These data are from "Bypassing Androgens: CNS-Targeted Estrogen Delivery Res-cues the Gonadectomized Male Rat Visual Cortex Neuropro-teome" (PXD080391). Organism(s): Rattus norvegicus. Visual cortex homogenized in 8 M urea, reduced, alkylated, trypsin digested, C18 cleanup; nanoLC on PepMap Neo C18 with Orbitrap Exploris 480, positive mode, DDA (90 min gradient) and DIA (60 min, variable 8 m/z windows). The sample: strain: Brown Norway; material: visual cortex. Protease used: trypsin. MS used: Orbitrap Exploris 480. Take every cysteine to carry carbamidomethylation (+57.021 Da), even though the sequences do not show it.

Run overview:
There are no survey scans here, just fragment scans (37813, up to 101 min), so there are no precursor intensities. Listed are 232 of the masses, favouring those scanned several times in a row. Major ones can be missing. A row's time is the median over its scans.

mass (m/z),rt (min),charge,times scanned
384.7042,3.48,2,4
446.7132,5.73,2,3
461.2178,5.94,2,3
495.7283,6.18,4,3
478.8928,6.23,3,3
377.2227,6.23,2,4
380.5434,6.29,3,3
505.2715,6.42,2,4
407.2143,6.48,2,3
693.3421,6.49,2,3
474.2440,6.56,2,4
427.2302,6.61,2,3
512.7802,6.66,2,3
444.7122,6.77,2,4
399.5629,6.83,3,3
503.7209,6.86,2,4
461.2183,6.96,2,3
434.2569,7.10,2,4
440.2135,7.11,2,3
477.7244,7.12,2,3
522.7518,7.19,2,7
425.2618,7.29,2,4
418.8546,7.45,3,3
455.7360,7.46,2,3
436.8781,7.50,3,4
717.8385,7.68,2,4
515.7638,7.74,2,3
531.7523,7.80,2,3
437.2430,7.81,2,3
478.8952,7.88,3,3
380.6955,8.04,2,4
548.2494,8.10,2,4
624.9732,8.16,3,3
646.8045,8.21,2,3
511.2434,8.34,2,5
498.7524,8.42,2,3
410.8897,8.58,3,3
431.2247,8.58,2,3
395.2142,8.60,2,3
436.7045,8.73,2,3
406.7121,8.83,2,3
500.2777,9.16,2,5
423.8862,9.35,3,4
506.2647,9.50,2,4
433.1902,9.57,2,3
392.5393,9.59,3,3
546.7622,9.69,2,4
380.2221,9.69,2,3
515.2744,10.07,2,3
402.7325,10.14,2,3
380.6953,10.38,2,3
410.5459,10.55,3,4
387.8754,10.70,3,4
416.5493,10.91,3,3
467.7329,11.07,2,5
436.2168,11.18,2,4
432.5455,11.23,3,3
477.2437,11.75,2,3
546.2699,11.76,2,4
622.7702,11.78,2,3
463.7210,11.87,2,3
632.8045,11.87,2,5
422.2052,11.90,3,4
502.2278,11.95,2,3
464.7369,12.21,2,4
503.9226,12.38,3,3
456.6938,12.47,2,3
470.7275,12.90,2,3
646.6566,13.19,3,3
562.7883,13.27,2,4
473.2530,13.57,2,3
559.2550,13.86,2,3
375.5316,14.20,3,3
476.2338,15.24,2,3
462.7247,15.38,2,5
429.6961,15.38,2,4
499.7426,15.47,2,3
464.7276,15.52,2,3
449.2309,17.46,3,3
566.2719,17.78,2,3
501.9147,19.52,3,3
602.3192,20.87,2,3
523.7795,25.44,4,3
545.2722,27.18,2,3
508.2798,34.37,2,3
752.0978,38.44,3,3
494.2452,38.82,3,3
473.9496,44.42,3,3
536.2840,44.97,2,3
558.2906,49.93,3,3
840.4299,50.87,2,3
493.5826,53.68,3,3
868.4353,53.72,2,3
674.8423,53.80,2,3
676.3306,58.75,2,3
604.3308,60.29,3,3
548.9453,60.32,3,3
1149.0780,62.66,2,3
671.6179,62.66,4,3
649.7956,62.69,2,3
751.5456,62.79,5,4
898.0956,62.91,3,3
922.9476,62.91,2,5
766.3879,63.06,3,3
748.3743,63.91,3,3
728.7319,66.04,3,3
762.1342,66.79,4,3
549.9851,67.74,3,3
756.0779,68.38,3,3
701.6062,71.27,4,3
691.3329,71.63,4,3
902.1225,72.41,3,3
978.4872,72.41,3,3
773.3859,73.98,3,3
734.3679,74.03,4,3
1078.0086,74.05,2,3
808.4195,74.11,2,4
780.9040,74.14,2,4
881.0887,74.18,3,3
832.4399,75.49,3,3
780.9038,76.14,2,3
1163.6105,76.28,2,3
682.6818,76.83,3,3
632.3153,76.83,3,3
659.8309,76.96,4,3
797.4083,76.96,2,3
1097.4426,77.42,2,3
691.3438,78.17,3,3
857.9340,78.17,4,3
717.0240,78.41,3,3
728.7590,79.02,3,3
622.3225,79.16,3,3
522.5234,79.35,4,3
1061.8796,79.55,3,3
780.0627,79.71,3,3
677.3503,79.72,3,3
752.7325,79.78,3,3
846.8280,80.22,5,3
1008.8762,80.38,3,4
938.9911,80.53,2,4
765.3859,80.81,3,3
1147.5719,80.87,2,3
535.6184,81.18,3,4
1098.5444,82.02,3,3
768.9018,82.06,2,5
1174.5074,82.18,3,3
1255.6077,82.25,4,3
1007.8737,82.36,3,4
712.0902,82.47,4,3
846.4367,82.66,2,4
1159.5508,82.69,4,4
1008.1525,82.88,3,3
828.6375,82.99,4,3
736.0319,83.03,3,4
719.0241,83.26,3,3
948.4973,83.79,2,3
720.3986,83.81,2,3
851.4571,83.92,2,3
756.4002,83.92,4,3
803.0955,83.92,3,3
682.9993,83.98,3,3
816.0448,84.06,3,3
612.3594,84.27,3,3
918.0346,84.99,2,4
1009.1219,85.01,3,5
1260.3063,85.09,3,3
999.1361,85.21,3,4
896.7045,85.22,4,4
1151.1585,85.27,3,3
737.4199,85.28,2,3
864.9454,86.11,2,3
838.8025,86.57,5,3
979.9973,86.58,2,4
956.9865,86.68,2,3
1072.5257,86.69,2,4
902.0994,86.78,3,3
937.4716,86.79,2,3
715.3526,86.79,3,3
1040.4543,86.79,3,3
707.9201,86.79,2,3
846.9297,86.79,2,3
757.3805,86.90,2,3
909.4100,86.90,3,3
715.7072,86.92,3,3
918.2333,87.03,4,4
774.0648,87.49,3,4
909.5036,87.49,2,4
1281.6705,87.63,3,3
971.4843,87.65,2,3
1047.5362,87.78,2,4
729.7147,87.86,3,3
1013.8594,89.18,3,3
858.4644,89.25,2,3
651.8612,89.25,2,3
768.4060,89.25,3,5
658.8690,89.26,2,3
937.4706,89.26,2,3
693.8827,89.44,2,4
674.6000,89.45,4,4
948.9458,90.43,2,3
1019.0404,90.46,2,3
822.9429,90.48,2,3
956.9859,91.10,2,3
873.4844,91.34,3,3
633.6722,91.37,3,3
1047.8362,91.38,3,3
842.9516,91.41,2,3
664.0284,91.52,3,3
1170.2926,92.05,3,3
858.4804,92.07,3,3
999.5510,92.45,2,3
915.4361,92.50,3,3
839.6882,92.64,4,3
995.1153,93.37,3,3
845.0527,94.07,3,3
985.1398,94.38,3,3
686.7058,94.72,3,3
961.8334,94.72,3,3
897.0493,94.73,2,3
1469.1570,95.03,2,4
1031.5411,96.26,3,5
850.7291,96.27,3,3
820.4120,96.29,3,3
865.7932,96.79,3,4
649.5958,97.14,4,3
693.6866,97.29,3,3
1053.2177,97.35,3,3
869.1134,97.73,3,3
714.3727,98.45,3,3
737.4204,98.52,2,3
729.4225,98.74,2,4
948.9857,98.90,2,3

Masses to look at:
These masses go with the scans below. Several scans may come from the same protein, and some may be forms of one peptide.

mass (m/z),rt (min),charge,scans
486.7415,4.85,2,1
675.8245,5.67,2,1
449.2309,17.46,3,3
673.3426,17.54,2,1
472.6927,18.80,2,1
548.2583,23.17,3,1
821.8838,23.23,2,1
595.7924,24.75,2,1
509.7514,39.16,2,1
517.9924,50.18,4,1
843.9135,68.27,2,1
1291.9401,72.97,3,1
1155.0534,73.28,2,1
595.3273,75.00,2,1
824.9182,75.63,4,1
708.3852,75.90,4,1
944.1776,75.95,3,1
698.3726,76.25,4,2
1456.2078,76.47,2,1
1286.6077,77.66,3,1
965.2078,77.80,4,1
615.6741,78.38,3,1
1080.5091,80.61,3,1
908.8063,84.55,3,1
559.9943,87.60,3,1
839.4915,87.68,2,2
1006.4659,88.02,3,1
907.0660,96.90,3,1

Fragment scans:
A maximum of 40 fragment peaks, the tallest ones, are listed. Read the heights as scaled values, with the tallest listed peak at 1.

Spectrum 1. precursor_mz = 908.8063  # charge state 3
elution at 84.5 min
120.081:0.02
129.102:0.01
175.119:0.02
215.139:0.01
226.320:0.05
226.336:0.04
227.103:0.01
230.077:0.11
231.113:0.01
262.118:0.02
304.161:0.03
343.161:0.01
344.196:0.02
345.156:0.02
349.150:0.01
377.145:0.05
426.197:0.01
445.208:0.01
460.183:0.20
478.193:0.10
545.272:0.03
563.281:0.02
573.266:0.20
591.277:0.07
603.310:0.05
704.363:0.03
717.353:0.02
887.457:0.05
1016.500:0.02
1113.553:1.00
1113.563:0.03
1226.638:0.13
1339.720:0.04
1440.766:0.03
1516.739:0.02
Sequence: STQAAPQVVLNVPETQVTCLENGLR
Assignment confidence: 60%
Source protein: Mitochondrial-processing peptidase subunit beta (Pmpcb, Q03346), if the peptide is right
Fragment annotation: y1 at 175.119, y13 at 1516.739
Probably co-isolated: DNFTLIPEGINGIEER [z=2] - b2 at 230.077, y2 at 304.161, b3 at 377.145, b4 at 478.193, b5 at 591.277, y5 at 603.310, b6 at 704.363, y6 at 717.353, y8 at 887.457, y9 at 1016.500, y10 at 1113.553, y11 at 1226.638, y12 at 1339.720, y13 at 1440.766

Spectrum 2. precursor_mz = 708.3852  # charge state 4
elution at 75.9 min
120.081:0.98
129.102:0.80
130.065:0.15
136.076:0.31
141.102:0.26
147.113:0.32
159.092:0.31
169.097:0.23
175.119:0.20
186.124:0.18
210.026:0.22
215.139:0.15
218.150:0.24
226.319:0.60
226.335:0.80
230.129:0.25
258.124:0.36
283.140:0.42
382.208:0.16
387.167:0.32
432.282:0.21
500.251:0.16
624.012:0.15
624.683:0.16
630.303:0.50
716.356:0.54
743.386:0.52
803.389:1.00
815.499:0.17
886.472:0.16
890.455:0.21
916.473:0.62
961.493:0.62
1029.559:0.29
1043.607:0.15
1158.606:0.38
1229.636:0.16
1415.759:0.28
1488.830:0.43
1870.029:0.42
Sequence: KLGGNCIFAPANVTSEKEVQAALTLAK
Assignment confidence: 90%
Source protein: 3-hydroxyacyl-CoA dehydrogenase type-2 (Hsd17b10, O70351)
Fragment annotation: y1 at 147.113, y2 at 218.150, y4 at 432.282, y8 at 815.499, y10 at 1043.607, y14 at 1488.830, y18 at 1870.029, y18+++ at 624.012, b6 at 630.303, b7 at 743.386, b8 at 890.455, b9 at 961.493, y1-H2O at 129.102, y23-NH3++ at 1229.636, b3-H2O++ at 141.102, prec++ at 1415.759, int(PAN) at 283.140, int(PANV) at 382.208, immonium F at 120.081
Probably co-isolated: WAELLSPLDESR [z=2] - y1 at 175.119, b2 at 258.124, b3 at 387.167, b4 at 500.251, y6 at 716.356, y7 at 803.389, y8 at 916.473, y9 at 1029.559, y10 at 1158.606

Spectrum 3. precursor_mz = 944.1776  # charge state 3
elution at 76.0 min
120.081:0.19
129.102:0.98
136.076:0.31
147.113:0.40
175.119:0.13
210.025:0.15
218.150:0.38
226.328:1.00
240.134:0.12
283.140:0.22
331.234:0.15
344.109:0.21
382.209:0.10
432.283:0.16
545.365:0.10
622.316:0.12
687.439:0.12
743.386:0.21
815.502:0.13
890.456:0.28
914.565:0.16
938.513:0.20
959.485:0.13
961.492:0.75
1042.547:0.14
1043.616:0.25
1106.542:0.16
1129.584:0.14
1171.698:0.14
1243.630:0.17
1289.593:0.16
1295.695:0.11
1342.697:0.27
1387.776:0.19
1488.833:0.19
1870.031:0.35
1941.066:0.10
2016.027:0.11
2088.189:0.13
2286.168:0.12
Same neutral mass as scan 2, in a different charge state and at about the same time. Shared peaks include that scan's b9, y1, y2, y4, y8, y10, y14 and y18.
Sequence: KLGGNCIFAPANVTSEKEVQAALTLAK
Assignment confidence: 99%
Source protein: 3-hydroxyacyl-CoA dehydrogenase type-2 (Hsd17b10, O70351)
Fragment annotation: y1 at 147.113, y2 at 218.150, y3 at 331.234, y4 at 432.283, y5 at 545.365, y7 at 687.439, y8 at 815.502, y9 at 914.565, y10 at 1043.616, y11 at 1171.698, y13 at 1387.776, y14 at 1488.833, y18 at 1870.031, y19 at 1941.066, b7 at 743.386, b8 at 890.456, b9 at 961.492, b11 at 1129.584, b12 at 1243.630, b12++ at 622.316, b13 at 1342.697, b19 at 2016.027, b22 at 2286.168, y1-H2O at 129.102, prec-NH3+++ at 938.513, int(APA) at 240.134, int(PAN) at 283.140, int(PANV) at 382.209, immonium F at 120.081

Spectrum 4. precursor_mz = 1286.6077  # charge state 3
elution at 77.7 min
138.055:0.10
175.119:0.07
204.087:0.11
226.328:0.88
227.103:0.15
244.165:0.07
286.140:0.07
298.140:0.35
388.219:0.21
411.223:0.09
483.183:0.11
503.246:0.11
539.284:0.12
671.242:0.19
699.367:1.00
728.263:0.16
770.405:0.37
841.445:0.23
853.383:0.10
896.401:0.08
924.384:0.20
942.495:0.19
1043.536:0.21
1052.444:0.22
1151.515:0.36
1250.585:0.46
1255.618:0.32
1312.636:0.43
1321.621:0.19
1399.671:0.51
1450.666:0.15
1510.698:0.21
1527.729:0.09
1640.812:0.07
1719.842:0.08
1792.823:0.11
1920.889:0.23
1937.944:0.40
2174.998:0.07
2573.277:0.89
Sequence: HSEEGMGPVQVVAENLDQPEALQSGPDTTAAPVDSGPK
Assignment confidence: 99%
Source protein: Proline-rich transmembrane protein 2 (Prrt2, D3ZFB6)
Fragment annotation: y2 at 244.165, y4 at 388.219, y5 at 503.246, y7 at 699.367, y8 at 770.405, y9 at 841.445, y10 at 942.495, y11 at 1043.536, y13 at 1255.618, y14 at 1312.636, y15 at 1399.671, y16 at 1527.729, y17 at 1640.812, y20 at 1937.944, b4 at 483.183, b6 at 671.242, b7 at 728.263, b9 at 924.384, b10 at 1052.444, b11 at 1151.515, b12 at 1250.585, b13 at 1321.621, b14 at 1450.666, b17 at 1792.823, b18 at 1920.889, y16-NH3 at 1510.698, int(PE) at 227.103, int(PEA) at 298.140, int(PEAL) at 411.223, int(PEALQ) at 539.284

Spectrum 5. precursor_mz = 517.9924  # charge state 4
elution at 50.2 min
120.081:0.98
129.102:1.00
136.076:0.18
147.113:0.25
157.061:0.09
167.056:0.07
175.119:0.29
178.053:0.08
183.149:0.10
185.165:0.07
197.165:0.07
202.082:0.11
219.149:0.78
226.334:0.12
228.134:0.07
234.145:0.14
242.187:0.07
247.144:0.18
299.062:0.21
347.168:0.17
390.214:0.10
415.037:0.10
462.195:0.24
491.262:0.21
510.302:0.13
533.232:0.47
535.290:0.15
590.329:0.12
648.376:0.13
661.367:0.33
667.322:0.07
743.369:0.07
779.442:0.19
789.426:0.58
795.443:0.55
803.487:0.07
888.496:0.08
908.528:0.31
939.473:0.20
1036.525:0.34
Sequence: SNGPENWHKEFPIAN(deam)GDR
Assignment confidence: 90%
Source protein: Carbonic anhydrase 2 (Ca2, P27139)
Fragment annotation: y1 at 175.119, y3 at 347.168, y4 at 462.195, y5 at 533.232, y7 at 743.369, b2 at 202.082, immonium F at 120.081

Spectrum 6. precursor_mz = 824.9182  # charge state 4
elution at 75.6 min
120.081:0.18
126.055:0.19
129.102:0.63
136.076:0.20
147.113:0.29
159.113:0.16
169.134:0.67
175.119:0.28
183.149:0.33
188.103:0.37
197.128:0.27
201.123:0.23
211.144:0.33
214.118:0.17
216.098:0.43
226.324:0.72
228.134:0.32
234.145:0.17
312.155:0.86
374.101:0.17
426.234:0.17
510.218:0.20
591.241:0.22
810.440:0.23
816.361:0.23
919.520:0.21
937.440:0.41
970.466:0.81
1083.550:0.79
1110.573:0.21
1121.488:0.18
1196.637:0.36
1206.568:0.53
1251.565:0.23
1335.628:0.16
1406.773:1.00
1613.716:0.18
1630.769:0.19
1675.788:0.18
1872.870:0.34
Sequence: QSPVDIDTGTAQHDPSLQPLLICYDKVASK
Assignment confidence: 90%
Source protein: Carbonic anhydrase 2 (Ca2, P27139)
Fragment annotation: y1 at 147.113, y2 at 234.145, y7 at 810.440, y8 at 970.466, y9 at 1083.550, y10 at 1196.637, y12 at 1406.773, b2 at 216.098, y1-H2O at 129.102, b5-NH3 at 510.218, b16-H2O++ at 816.361, b18-H2O at 1872.870, b18-NH3++ at 937.440, a2 at 188.103, int(PV-CO) at 169.134, int(PL-CO) at 183.149, int(PV) at 197.128, int(SL) at 201.123, int(PL) at 211.144, int(PVD) at 312.155, int(PSLQ) at 426.234, immonium Y at 136.076

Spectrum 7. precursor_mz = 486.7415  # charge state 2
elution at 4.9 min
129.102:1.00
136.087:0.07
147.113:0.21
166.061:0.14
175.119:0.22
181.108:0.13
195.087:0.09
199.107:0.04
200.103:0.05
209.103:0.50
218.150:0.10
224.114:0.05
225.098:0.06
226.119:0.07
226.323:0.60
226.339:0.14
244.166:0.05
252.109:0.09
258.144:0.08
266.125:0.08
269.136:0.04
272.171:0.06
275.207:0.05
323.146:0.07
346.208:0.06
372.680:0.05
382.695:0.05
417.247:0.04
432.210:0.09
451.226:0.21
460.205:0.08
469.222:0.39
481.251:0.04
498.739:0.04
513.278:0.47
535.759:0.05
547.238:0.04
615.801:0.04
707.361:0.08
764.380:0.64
Sequence: AHGGHPGSPR
Assignment confidence: 99%
Source protein: Proline-rich transmembrane protein 2 (Prrt2, D3ZFB6)
Fragment annotation: y1 at 175.119, y2 at 272.171, y5 at 513.278, y7 at 707.361, y8 at 764.380, y8++ at 382.695, y9++ at 451.226, b2 at 209.103, b3 at 266.125, b4 at 323.146, b5 at 460.205, a2 at 181.108, a5 at 432.210, int(HG) at 195.087, int(HGG) at 252.109

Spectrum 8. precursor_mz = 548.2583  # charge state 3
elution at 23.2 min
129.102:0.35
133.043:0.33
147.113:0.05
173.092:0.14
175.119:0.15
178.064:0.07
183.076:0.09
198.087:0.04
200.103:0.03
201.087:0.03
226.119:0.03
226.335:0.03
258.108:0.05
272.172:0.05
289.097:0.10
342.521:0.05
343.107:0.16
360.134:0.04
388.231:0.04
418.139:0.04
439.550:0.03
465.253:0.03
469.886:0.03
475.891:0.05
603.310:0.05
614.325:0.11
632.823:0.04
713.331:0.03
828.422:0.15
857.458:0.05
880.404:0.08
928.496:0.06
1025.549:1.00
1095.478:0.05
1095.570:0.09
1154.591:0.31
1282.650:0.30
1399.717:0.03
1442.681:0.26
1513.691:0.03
Sequence: EACQEPASRPEVNR
Assignment confidence: 99%
Source protein: Proline-rich transmembrane protein 2 (Prrt2, D3ZFB6)
Fragment annotation: y1 at 175.119, y3 at 388.231, y5 at 614.325, y7 at 857.458, y8 at 928.496, y9 at 1025.549, y10 at 1154.591, y11 at 1282.650, y12 at 1442.681, b2 at 201.087, y11-H2O++ at 632.823, y12-NH3++ at 713.331, b2-H2O at 183.076, b3-H2O at 343.107, a2 at 173.092, int(QE) at 258.108, int(CQ) at 289.097, int(ACQ) at 360.134, int(CQE) at 418.139, immonium C(cam) at 133.043

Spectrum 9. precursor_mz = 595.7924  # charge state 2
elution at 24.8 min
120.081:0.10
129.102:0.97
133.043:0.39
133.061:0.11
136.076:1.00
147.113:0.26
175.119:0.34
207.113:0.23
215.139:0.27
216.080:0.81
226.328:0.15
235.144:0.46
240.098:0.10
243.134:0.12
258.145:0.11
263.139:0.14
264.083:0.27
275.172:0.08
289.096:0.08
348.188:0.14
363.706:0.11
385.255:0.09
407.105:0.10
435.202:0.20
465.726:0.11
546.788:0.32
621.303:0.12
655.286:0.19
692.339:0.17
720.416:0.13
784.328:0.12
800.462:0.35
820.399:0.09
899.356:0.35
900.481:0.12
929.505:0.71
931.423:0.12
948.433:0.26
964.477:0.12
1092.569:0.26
Sequence: LEQQACLSNK
Assignment confidence: 90%
Source protein: SPARC/osteonectin, cwcv and kazal like domains proteoglycan 2 (Spock2, A0ABK0M3A9)
Fragment annotation: y1 at 147.113, y3 at 348.188, y5 at 621.303, y6 at 692.339, y7 at 820.399, b2 at 243.134, y1-H2O at 129.102, y8-NH3 at 931.423, y8-H2O++ at 465.726, a2 at 215.139, immonium C(cam) at 133.043
Probably co-isolated: CMDEGYCQK [z=2] - y2 at 275.172, b3 at 407.105, y3 at 435.202, y5 at 655.286, y6 at 784.328, y7 at 899.356

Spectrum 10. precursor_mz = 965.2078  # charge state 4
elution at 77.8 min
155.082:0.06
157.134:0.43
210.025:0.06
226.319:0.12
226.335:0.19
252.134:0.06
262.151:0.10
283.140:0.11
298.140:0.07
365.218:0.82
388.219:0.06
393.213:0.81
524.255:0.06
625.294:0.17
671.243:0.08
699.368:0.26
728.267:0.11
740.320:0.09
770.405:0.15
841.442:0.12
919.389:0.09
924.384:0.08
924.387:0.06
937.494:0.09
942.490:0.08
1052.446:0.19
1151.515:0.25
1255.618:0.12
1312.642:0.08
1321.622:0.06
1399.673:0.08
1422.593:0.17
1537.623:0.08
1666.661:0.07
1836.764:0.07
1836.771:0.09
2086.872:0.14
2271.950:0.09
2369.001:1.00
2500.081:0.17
The same neutral mass as scan 4, in a different charge state and at about the same time. Shared peaks include scan 4's y4, y7, y8, y9, y10, y13, y14 and y15.
Sequence: HSEEGMGPVQVVAENLDQPEALQSGPDTTAAPVDSGPK
Assignment confidence: 90%
Source protein: Proline-rich transmembrane protein 2 (Prrt2, D3ZFB6)
Fragment annotation: y4 at 388.219, y7 at 699.368, y8 at 770.405, y9 at 841.442, y10 at 942.490, y13 at 1255.618, y14 at 1312.642, y15 at 1399.673, b6 at 671.243, b7 at 728.267, b9 at 924.387, b10 at 1052.446, b11 at 1151.515, b13 at 1321.622, int(PEA) at 298.140

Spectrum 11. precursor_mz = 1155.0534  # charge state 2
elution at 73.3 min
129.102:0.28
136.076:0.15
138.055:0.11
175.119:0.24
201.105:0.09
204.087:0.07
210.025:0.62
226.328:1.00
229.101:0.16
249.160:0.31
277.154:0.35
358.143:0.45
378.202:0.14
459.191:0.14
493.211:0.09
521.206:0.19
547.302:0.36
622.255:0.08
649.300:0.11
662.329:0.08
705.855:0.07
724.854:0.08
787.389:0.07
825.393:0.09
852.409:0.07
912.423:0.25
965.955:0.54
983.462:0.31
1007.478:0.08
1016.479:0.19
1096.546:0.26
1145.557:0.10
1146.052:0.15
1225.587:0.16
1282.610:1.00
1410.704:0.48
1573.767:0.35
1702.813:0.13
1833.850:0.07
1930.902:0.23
Sequence: no reliable match

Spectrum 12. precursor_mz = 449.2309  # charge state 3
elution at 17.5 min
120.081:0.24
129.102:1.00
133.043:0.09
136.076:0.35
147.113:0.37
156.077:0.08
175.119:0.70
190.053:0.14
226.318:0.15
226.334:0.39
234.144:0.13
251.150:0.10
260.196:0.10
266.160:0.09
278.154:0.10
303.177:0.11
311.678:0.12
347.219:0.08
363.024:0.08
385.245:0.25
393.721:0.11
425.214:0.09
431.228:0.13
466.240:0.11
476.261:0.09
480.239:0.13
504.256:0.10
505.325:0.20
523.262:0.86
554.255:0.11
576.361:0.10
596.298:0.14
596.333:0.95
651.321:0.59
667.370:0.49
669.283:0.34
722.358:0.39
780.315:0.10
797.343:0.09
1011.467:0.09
Sequence: HKVCVAQGYQR
Assignment confidence: 99%
Source protein: SPARC/osteonectin, cwcv and kazal like domains proteoglycan 2 (Spock2, A0ABK0M3A9)
Fragment annotation: y1 at 175.119, y2 at 303.177, y3 at 466.240, y4 at 523.262, y5 at 651.321, y6 at 722.358, b2 at 266.160, y10-NH3++ at 596.298, b3-H2O at 347.219, immonium C(cam) at 133.043, immonium Y at 136.076

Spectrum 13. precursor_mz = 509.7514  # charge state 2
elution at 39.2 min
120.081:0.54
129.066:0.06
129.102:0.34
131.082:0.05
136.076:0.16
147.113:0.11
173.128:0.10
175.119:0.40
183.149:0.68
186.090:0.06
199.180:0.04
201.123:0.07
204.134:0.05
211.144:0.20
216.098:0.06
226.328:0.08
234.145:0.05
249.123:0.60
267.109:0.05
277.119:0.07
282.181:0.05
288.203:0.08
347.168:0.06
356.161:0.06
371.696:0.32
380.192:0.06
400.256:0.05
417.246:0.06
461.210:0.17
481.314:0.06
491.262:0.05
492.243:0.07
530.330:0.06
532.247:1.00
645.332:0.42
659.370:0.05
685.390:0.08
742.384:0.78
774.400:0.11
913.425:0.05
Sequence: EFPIANGDR
Assignment confidence: 99%
Source protein: Carbonic anhydrase 2 (Ca2, P27139)
Fragment annotation: y1 at 175.119, y3 at 347.168, y4 at 461.210, y5 at 532.247, y6 at 645.332, y7 at 742.384, y7++ at 371.696, b2 at 277.119, b3-H2O at 356.161, a2 at 249.123, int(PI-CO) at 183.149, int(PI) at 211.144, int(PIA) at 282.181, immonium F at 120.081

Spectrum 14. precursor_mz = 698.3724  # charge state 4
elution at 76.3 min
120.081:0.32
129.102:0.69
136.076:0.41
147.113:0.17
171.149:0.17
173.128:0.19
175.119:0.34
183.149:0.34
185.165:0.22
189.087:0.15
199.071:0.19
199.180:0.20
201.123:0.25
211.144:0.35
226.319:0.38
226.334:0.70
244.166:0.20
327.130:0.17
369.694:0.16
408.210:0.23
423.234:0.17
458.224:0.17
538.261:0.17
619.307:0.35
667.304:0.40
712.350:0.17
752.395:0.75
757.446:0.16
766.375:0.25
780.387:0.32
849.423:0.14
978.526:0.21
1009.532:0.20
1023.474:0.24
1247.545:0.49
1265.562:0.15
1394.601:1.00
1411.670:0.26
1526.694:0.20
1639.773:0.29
Sequence: DTQLITVDEKLDVTPLTGVPEEHIK
Assignment confidence: 60%
Source protein: NADH dehydrogenase [ubiquinone] iron-sulfur protein 4, mitochondrial (Ndufs4, Q5XIF3), if the peptide is right
Fragment annotation: y1 at 147.113, y6 at 752.395, y9 at 1009.532, b4 at 458.224, y1-H2O at 129.102, b2-H2O at 199.071, b3-H2O at 327.130, a2 at 189.087

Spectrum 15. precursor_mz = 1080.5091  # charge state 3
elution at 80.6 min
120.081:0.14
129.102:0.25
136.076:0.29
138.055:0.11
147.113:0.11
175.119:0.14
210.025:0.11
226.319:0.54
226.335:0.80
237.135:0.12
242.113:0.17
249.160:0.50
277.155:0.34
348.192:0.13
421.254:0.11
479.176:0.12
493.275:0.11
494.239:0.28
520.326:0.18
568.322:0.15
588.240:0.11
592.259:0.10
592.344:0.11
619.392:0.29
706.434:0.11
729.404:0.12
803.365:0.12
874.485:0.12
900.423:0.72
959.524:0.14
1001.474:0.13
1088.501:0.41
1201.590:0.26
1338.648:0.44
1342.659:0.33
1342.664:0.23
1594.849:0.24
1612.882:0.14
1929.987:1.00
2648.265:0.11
Sequence: IYAEDPDNNFMPGAGPLVHLSTPPPDMSTR
Assignment confidence: 90%
Source protein: Methylcrotonoyl-CoA carboxylase subunit alpha, mitochondrial (Mccc1, Q5I0C3)
Fragment annotation: y1 at 175.119, y4 at 494.239, y7 at 803.365, y8 at 900.423, y9 at 1001.474, y10 at 1088.501, y11 at 1201.590, y12 at 1338.648, y19 at 1929.987, y25 at 2648.265, b2 at 277.155, b3 at 348.192, b5 at 592.259, a2 at 249.160, int(VH) at 237.135, int(YAED) at 479.176, int(PGAGPL) at 493.275, int(PDNNF) at 588.240, immonium F at 120.081, immonium Y at 136.076

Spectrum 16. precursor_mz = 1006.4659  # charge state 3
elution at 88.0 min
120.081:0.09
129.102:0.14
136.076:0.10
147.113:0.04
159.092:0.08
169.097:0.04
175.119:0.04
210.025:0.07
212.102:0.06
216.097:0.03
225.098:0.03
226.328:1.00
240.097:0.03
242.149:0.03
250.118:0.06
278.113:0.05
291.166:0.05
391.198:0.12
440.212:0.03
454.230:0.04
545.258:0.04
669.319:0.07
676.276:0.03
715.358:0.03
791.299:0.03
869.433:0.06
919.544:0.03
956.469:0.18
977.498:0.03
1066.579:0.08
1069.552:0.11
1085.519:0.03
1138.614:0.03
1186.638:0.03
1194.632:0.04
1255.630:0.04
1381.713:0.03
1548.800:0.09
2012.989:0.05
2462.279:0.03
Sequence: GLKEGETPGNFMEDEQWLSSISQYSGK
Assignment confidence: 90%
Source protein: SPARC/osteonectin, cwcv and kazal like domains proteoglycan 2 (Spock2, A0ABK0M3A9)
Fragment annotation: y1 at 147.113, y3 at 291.166, y4 at 454.230, y6 at 669.319, y9 at 956.469, y10 at 1069.552, y11 at 1255.630, b7 at 715.358, b9 at 869.433, y1-H2O at 129.102, int(PGNFME) at 676.276, immonium F at 120.081, immonium Y at 136.076, immonium W at 159.092

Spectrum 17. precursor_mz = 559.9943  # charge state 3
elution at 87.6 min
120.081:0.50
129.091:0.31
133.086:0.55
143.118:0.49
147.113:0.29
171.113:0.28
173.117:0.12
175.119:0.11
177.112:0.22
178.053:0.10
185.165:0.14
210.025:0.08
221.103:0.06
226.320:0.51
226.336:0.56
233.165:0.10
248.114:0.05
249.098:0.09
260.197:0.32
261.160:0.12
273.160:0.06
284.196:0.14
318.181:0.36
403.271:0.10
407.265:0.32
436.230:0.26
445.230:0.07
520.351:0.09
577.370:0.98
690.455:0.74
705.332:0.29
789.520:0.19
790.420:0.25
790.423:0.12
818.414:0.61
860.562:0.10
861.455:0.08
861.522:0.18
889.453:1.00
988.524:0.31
Sequence: AVQHPDGLAVLGIFLK
Assignment confidence: 99%
Source protein: Carbonic anhydrase 2 (Ca2, P27139)
Fragment annotation: y1 at 147.113, y2 at 260.197, y3 at 407.265, y4 at 520.351, y5 at 577.370, y6 at 690.455, y7 at 789.520, y8 at 860.562, b2 at 171.113, b4 at 436.230, b7 at 705.332, b8 at 818.414, b9 at 889.453, b9++ at 445.230, b10 at 988.524, a2 at 143.118, a8 at 790.420, a9 at 861.455, int(IF-CO) at 233.165, int(IF) at 261.160, int(LAV) at 284.196, int(GIF) at 318.181, immonium F at 120.081

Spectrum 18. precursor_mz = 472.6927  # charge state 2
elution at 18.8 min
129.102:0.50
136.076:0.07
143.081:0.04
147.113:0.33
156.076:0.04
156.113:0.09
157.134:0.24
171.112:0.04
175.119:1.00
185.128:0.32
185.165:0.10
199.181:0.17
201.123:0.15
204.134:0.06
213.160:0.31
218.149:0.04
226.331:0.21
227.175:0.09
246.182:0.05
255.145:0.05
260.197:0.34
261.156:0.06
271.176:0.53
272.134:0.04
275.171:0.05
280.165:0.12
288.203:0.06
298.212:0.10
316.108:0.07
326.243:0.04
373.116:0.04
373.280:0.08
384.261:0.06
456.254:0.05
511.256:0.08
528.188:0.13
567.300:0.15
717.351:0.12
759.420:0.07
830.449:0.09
Sequence: EVSTPDCH
Assignment confidence: 90%
Source protein: Myelin-associated glycoprotein (Mag, A6JA35)
Fragment annotation: y1 at 156.076, y2 at 316.108, y4 at 528.188, a2 at 201.123

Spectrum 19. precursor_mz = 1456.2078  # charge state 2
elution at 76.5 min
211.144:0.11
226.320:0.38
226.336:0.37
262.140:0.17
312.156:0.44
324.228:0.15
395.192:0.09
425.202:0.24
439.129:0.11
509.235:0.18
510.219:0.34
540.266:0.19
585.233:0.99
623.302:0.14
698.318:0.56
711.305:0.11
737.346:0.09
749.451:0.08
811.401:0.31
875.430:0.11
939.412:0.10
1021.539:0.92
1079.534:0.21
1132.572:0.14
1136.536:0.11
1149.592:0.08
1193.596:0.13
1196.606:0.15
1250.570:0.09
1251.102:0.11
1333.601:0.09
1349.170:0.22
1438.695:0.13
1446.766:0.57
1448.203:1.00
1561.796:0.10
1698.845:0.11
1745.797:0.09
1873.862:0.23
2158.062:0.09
Relative to scan 6, this peptide measures about 385.24 Da lighter. Moved by the same mass: scan 6's y7 to 425.202 (y3 here), y8 to 585.233 (y4 here), y9 to 698.318 (y5 here), y10 to 811.401 (y6 here), y12 to 1021.539 (y8 here).
Sequence: QSPVDIDTGTAQHDPSLQPLLICYDK
Assignment confidence: 90%
Source protein: Carbonic anhydrase 2 (Ca2, P27139)
Fragment annotation: y2 at 262.140, y3 at 425.202, y4 at 585.233, y5 at 698.318, y6 at 811.401, y8 at 1021.539, y9 at 1149.592, y12 at 1446.766, y13 at 1561.796, y14 at 1698.845, y9-NH3 at 1132.572, b4-NH3 at 395.192, b5-H2O at 509.235, b5-NH3 at 510.219, b6-NH3 at 623.302, b7-H2O at 737.346, b13-NH3 at 1333.601, b17-NH3 at 1745.797, b18-NH3 at 1873.862, int(PL) at 211.144, int(PVD) at 312.156, int(PLL) at 324.228, int(CYD) at 439.129, int(PVDID) at 540.266

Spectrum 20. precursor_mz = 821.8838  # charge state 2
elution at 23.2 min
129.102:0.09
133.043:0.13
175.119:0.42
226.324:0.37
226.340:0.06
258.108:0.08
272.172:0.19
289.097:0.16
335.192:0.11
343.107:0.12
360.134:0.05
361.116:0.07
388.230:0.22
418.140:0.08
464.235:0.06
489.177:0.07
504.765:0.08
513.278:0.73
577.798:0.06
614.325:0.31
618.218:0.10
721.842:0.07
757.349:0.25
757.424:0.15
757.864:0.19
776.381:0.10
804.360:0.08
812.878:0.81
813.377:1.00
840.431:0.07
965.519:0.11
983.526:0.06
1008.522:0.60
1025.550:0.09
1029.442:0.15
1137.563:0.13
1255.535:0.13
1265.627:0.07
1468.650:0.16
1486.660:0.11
Same neutral mass as scan 8, at another charge and at about the same time. Recurring here: scan 8's y1, y3, y5 and y9.
Sequence: EACQEPASRPEVNR
Assignment confidence: 99%
Source protein: Proline-rich transmembrane protein 2 (Prrt2, D3ZFB6)
Fragment annotation: y1 at 175.119, y3 at 388.230, y5 at 614.325, y9 at 1025.550, y9++ at 513.278, y10++ at 577.798, y12++ at 721.842, b3 at 361.116, b4 at 489.177, b5 at 618.218, b9 at 1029.442, b11 at 1255.535, b13 at 1468.650, y7-NH3 at 840.431, y9-NH3 at 1008.522, y9-NH3++ at 504.765, y10-NH3 at 1137.563, y11-NH3 at 1265.627, b3-H2O at 343.107, prec-H2O++ at 812.878, prec-NH3++ at 813.377, int(QE) at 258.108, int(CQ) at 289.097, int(ACQ) at 360.134, int(CQE) at 418.140, immonium C(cam) at 133.043

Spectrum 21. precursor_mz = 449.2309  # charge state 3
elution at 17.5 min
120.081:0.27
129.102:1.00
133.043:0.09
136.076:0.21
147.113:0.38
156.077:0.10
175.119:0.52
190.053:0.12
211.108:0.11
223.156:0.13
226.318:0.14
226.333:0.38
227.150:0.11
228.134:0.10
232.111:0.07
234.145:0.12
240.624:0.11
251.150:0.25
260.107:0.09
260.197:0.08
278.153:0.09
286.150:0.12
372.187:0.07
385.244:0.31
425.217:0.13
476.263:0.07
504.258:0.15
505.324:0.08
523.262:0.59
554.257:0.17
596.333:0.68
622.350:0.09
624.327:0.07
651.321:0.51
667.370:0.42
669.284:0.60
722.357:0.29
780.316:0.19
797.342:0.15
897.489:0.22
Same precursor as scan 12 and at about the same time. Recurring here: that scan's y1, y4, y5 and y6.
Sequence: HKVCVAQGYQR
Assignment confidence: 90%
Source protein: SPARC/osteonectin, cwcv and kazal like domains proteoglycan 2 (Spock2, A0ABK0M3A9)
Fragment annotation: y1 at 175.119, y4 at 523.262, y5 at 651.321, y6 at 722.357, b5 at 624.327, y2-NH3 at 286.150, a5 at 596.333, immonium C(cam) at 133.043, immonium Y at 136.076

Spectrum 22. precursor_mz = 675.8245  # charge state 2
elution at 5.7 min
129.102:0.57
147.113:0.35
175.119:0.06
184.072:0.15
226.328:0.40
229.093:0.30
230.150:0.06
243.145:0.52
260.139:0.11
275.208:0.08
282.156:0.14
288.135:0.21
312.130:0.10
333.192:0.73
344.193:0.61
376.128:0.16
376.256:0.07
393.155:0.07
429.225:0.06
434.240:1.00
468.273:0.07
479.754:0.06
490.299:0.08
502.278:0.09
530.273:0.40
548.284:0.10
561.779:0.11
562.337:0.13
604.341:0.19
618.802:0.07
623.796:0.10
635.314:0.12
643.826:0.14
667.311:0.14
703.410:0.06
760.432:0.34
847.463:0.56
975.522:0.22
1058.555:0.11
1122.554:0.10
Sequence: NNM(ox)QSGVNNTKK
Assignment confidence: 99%
Source protein: NADH dehydrogenase [ubiquinone] iron-sulfur protein 4, mitochondrial (Ndufs4, Q5XIF3)
Fragment annotation: y1 at 147.113, y2 at 275.208, y3 at 376.256, y4 at 490.299, y5 at 604.341, y6 at 703.410, y7 at 760.432, y8 at 847.463, y9 at 975.522, y10 at 1122.554, y10++ at 561.779, y11++ at 618.802, b2 at 229.093, b3 at 376.128, y1-H2O at 129.102, y9-NH3++ at 479.754, y10-CH4SO at 1058.555, b3-CH4SO at 312.130, prec-CH4SO++ at 643.826, prec-NH3++ at 667.311, int(NTK) at 344.193

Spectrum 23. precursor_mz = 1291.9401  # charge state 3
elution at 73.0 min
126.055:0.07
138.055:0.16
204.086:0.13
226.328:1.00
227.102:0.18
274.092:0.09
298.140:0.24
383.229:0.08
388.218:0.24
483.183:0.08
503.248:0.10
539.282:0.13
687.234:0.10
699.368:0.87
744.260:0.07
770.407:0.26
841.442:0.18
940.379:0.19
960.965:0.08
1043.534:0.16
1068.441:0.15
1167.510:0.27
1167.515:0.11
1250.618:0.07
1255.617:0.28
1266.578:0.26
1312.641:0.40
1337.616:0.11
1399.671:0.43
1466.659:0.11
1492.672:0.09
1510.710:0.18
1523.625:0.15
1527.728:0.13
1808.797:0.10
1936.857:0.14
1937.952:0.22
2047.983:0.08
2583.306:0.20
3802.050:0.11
Compared with scan 10, this peptide measures about 16.00 Da heavier. Shared peaks include scan 10's y4, y7, y8, y9, y13, y14 and y15. Shifted by that mass: that scan's b6 to 687.234, b7 to 744.260, b9 to 940.379, b10 to 1068.441, b11 to 1167.510.
Sequence: HSEEGM(ox)GPVQVVAENLDQPEALQSGPDTTAAPVDSGPK
Assignment confidence: 99%
Source protein: Proline-rich transmembrane protein 2 (Prrt2, D3ZFB6)
Fragment annotation: y4 at 388.218, y5 at 503.248, y7 at 699.368, y8 at 770.407, y9 at 841.442, y11 at 1043.534, y13 at 1255.617, y14 at 1312.641, y15 at 1399.671, y16 at 1527.728, y20 at 1937.952, b4 at 483.183, b6 at 687.234, b7 at 744.260, b9 at 940.379, b10 at 1068.441, b11 at 1167.510, b12 at 1266.578, b13 at 1337.616, b14 at 1466.659, b17 at 1808.797, b18 at 1936.857, y16-NH3 at 1510.710, y20-NH3++ at 960.965, y21-H2O at 2047.983, int(PE) at 227.102, int(PEA) at 298.140, int(PEALQ) at 539.282

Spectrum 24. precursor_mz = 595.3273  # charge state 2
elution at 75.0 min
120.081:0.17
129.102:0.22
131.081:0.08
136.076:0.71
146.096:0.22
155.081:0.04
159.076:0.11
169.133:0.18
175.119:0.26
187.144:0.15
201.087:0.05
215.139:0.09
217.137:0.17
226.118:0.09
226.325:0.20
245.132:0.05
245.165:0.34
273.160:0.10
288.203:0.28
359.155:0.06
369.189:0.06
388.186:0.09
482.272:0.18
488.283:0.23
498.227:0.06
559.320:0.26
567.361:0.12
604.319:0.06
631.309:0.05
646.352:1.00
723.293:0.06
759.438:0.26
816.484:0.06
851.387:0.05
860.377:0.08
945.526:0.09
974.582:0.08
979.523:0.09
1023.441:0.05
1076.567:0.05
Sequence: IMELQDILSK
Assignment confidence: 90%
Source protein: Protein kinase C-binding protein NELL2 (Nell2, Q62918)
Fragment annotation: y7 at 816.484, y8 at 945.526, y9 at 1076.567, b2 at 245.132, y1-H2O at 129.102, a2 at 217.137

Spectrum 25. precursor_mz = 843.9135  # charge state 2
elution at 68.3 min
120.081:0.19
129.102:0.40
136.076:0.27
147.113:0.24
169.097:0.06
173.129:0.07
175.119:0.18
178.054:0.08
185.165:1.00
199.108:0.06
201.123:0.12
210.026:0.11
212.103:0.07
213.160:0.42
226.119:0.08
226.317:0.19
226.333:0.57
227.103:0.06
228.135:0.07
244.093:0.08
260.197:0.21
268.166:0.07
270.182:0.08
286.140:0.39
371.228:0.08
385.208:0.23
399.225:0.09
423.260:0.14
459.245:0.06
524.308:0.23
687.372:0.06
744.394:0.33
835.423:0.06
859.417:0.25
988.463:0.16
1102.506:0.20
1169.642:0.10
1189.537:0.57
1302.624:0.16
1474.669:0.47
Sequence: VLGDLSNEDGYTYLK
Assignment confidence: 99%
Source protein: Methylcrotonoyl-CoA carboxylase subunit alpha, mitochondrial (Mccc1, Q5I0C3)
Fragment annotation: y1 at 147.113, y2 at 260.197, y3 at 423.260, y4 at 524.308, y5 at 687.372, y6 at 744.394, y7 at 859.417, y8 at 988.463, y9 at 1102.506, y10 at 1189.537, y11 at 1302.624, y13 at 1474.669, b2 at 213.160, b3 at 270.182, b4 at 385.208, y1-H2O at 129.102, a2 at 185.165, int(LS-CO) at 173.129, int(LS) at 201.123, int(NE) at 244.093, int(LGD) at 286.140, int(LGDL) at 399.225, immonium Y at 136.076

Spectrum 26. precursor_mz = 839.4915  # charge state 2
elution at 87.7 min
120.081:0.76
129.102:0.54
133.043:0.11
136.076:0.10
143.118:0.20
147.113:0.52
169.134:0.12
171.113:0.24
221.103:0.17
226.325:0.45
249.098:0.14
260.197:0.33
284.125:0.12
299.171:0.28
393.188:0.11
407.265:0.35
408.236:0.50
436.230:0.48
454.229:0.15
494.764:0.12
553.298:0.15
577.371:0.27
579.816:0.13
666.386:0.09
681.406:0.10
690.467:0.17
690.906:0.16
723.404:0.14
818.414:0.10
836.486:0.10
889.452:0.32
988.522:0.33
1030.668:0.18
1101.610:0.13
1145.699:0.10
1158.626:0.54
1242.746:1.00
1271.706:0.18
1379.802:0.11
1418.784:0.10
Same neutral mass as scan 17, at another charge and at about the same time. Shared peaks include scan 17's b4, b8, b9, b10, y1, y2, y3 and y5.
Sequence: AVQHPDGLAVLGIFLK
Assignment confidence: 99%
Source protein: Carbonic anhydrase 2 (Ca2, P27139)
Fragment annotation: y1 at 147.113, y2 at 260.197, y3 at 407.265, y5 at 577.371, y10 at 1030.668, y11 at 1145.699, y12 at 1242.746, y13 at 1379.802, b2 at 171.113, b3 at 299.171, b4 at 436.230, b8 at 818.414, b9 at 889.452, b10 at 988.522, b10++ at 494.764, b11 at 1101.610, b12 at 1158.626, b12++ at 579.816, b13 at 1271.706, b14 at 1418.784, y1-H2O at 129.102, y13-H2O++ at 681.406, a2 at 143.118, a4 at 408.236, int(PDGLA) at 454.229, int(PDGLAV) at 553.298, immonium F at 120.081

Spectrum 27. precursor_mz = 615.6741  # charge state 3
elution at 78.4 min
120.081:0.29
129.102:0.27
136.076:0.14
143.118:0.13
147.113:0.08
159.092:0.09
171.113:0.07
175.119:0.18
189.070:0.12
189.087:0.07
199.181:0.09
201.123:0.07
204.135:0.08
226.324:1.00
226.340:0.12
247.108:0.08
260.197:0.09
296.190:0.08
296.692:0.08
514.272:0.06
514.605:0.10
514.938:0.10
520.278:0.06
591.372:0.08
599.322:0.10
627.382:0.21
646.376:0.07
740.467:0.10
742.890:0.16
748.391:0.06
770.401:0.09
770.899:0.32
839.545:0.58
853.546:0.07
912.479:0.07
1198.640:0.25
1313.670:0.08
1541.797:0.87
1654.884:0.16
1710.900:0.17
Sequence: TSEAEDIFIPVLNIKR
Assignment confidence: 60%
Source protein: Exopolyphosphatase PRUNE1 (Prune1, Q6AYG3), if the peptide is right
Fragment annotation: y1 at 175.119, y7 at 839.545, b2 at 189.087, immonium F at 120.081

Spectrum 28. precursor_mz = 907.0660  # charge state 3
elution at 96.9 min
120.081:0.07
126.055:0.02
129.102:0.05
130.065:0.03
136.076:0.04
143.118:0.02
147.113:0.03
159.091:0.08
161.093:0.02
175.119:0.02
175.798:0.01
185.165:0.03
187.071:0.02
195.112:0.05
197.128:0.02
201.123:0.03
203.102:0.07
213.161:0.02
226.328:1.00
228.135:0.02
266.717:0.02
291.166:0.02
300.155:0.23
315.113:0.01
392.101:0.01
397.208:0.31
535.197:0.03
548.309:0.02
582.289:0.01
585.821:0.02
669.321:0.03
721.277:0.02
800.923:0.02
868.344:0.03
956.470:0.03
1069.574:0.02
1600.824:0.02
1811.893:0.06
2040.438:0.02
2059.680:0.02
Relative to scan 16, this peptide measures about 298.20 Da lighter. Recurring here: that scan's y1, y3, y6 and y9.
Sequence: EGETPGNFMEDEQWLSSISQYSGK
Assignment confidence: 90%
Source protein: SPARC/osteonectin, cwcv and kazal like domains proteoglycan 2 (Spock2, A0ABK0M3A9)
Fragment annotation: y1 at 147.113, y3 at 291.166, y5 at 582.289, y6 at 669.321, y9 at 956.470, b2 at 187.071, y1-H2O at 129.102, immonium F at 120.081, immonium Y at 136.076, immonium W at 159.091

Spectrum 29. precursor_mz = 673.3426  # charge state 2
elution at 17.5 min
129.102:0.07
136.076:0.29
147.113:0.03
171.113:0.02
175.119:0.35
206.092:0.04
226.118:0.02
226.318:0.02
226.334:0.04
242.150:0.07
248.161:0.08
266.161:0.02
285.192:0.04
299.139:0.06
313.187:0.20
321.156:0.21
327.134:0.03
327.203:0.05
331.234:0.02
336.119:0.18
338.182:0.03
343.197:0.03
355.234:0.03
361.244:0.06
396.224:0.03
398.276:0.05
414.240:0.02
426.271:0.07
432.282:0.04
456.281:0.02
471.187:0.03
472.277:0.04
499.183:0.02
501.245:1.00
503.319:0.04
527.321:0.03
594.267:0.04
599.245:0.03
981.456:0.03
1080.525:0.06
Sequence: HKVCVAQGYQR
Assignment confidence: 90%
Source protein: SPARC/osteonectin, cwcv and kazal like domains proteoglycan 2 (Spock2, A0ABK0M3A9)
Fragment annotation: y1 at 175.119, y8 at 981.456, y9 at 1080.525, b2 at 266.161, immonium Y at 136.076

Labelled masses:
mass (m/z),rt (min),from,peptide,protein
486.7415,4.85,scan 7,AHGGHPGSPR,Prrt2
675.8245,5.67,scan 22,NNM(ox)QSGVNNTKK,Ndufs4
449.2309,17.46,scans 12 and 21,HKVCVAQGYQR,Spock2
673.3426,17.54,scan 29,HKVCVAQGYQR,Spock2
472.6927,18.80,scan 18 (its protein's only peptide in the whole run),EVSTPDCH,Mag (rests on one peptide)
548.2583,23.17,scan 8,EACQEPASRPEVNR,Prrt2
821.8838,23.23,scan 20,EACQEPASRPEVNR,Prrt2
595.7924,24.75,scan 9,LEQQACLSNK,Spock2
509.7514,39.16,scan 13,EFPIANGDR,Ca2
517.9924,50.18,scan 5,SNGPENWHKEFPIAN(deam)GDR,Ca2
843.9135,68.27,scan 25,VLGDLSNEDGYTYLK,Mccc1
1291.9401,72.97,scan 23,HSEEGM(ox)GPVQVVAENLDQPEALQSGPDTTAAPVDSGPK,Prrt2
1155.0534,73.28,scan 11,unlabelled,-
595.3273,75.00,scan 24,IMELQDILSK,Nell2
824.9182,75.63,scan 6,QSPVDIDTGTAQHDPSLQPLLICYDKVASK,Ca2
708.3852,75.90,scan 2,KLGGNCIFAPANVTSEKEVQAALTLAK,Hsd17b10
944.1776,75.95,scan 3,KLGGNCIFAPANVTSEKEVQAALTLAK,Hsd17b10
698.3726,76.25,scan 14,DTQLITVDEKLDVTPLTGVPEEHIK (uncertain),"Ndufs4, if the peptide is right"
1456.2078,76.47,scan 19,QSPVDIDTGTAQHDPSLQPLLICYDK,Ca2
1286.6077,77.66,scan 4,HSEEGMGPVQVVAENLDQPEALQSGPDTTAAPVDSGPK,Prrt2
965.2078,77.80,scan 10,HSEEGMGPVQVVAENLDQPEALQSGPDTTAAPVDSGPK,Prrt2
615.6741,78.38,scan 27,TSEAEDIFIPVLNIKR (uncertain),"Prune1, if the peptide is right"
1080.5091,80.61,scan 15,IYAEDPDNNFMPGAGPLVHLSTPPPDMSTR,Mccc1
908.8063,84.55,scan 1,STQAAPQVVLNVPETQVTCLENGLR (uncertain),"Pmpcb, if the peptide is right"
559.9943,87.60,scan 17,AVQHPDGLAVLGIFLK,Ca2
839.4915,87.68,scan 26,AVQHPDGLAVLGIFLK,Ca2
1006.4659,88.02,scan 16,GLKEGETPGNFMEDEQWLSSISQYSGK,Spock2
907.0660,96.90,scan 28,EGETPGNFMEDEQWLSSISQYSGK,Spock2

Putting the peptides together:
- Scans 4, 7, 8, 10, 20 and 23: 3 peptides of Proline-rich transmembrane protein 2 (Prrt2, D3ZFB6). These scans cover residues 27-64, 103-116 and 235-244 of its 344 residues.
- Scans 5, 6, 13, 17, 19 and 26: 5 peptides of Carbonic anhydrase 2 (Ca2, P27139). These scans cover residues 10-57 and 133-148 of its 260 residues.
- Scans 9, 12, 16, 21, 28 and 29: 4 peptides of SPARC/osteonectin, cwcv and kazal like domains proteoglycan 2 (Spock2, A0ABK0M3A9). These scans cover residues 28-54, 98-108 and 161-170 of its 464 residues.
- Scans 15 and 25: 2 peptides of Methylcrotonoyl-CoA carboxylase subunit alpha, mitochondrial (Mccc1, Q5I0C3). These scans cover residues 382-411 and 581-595 of its 715 residues.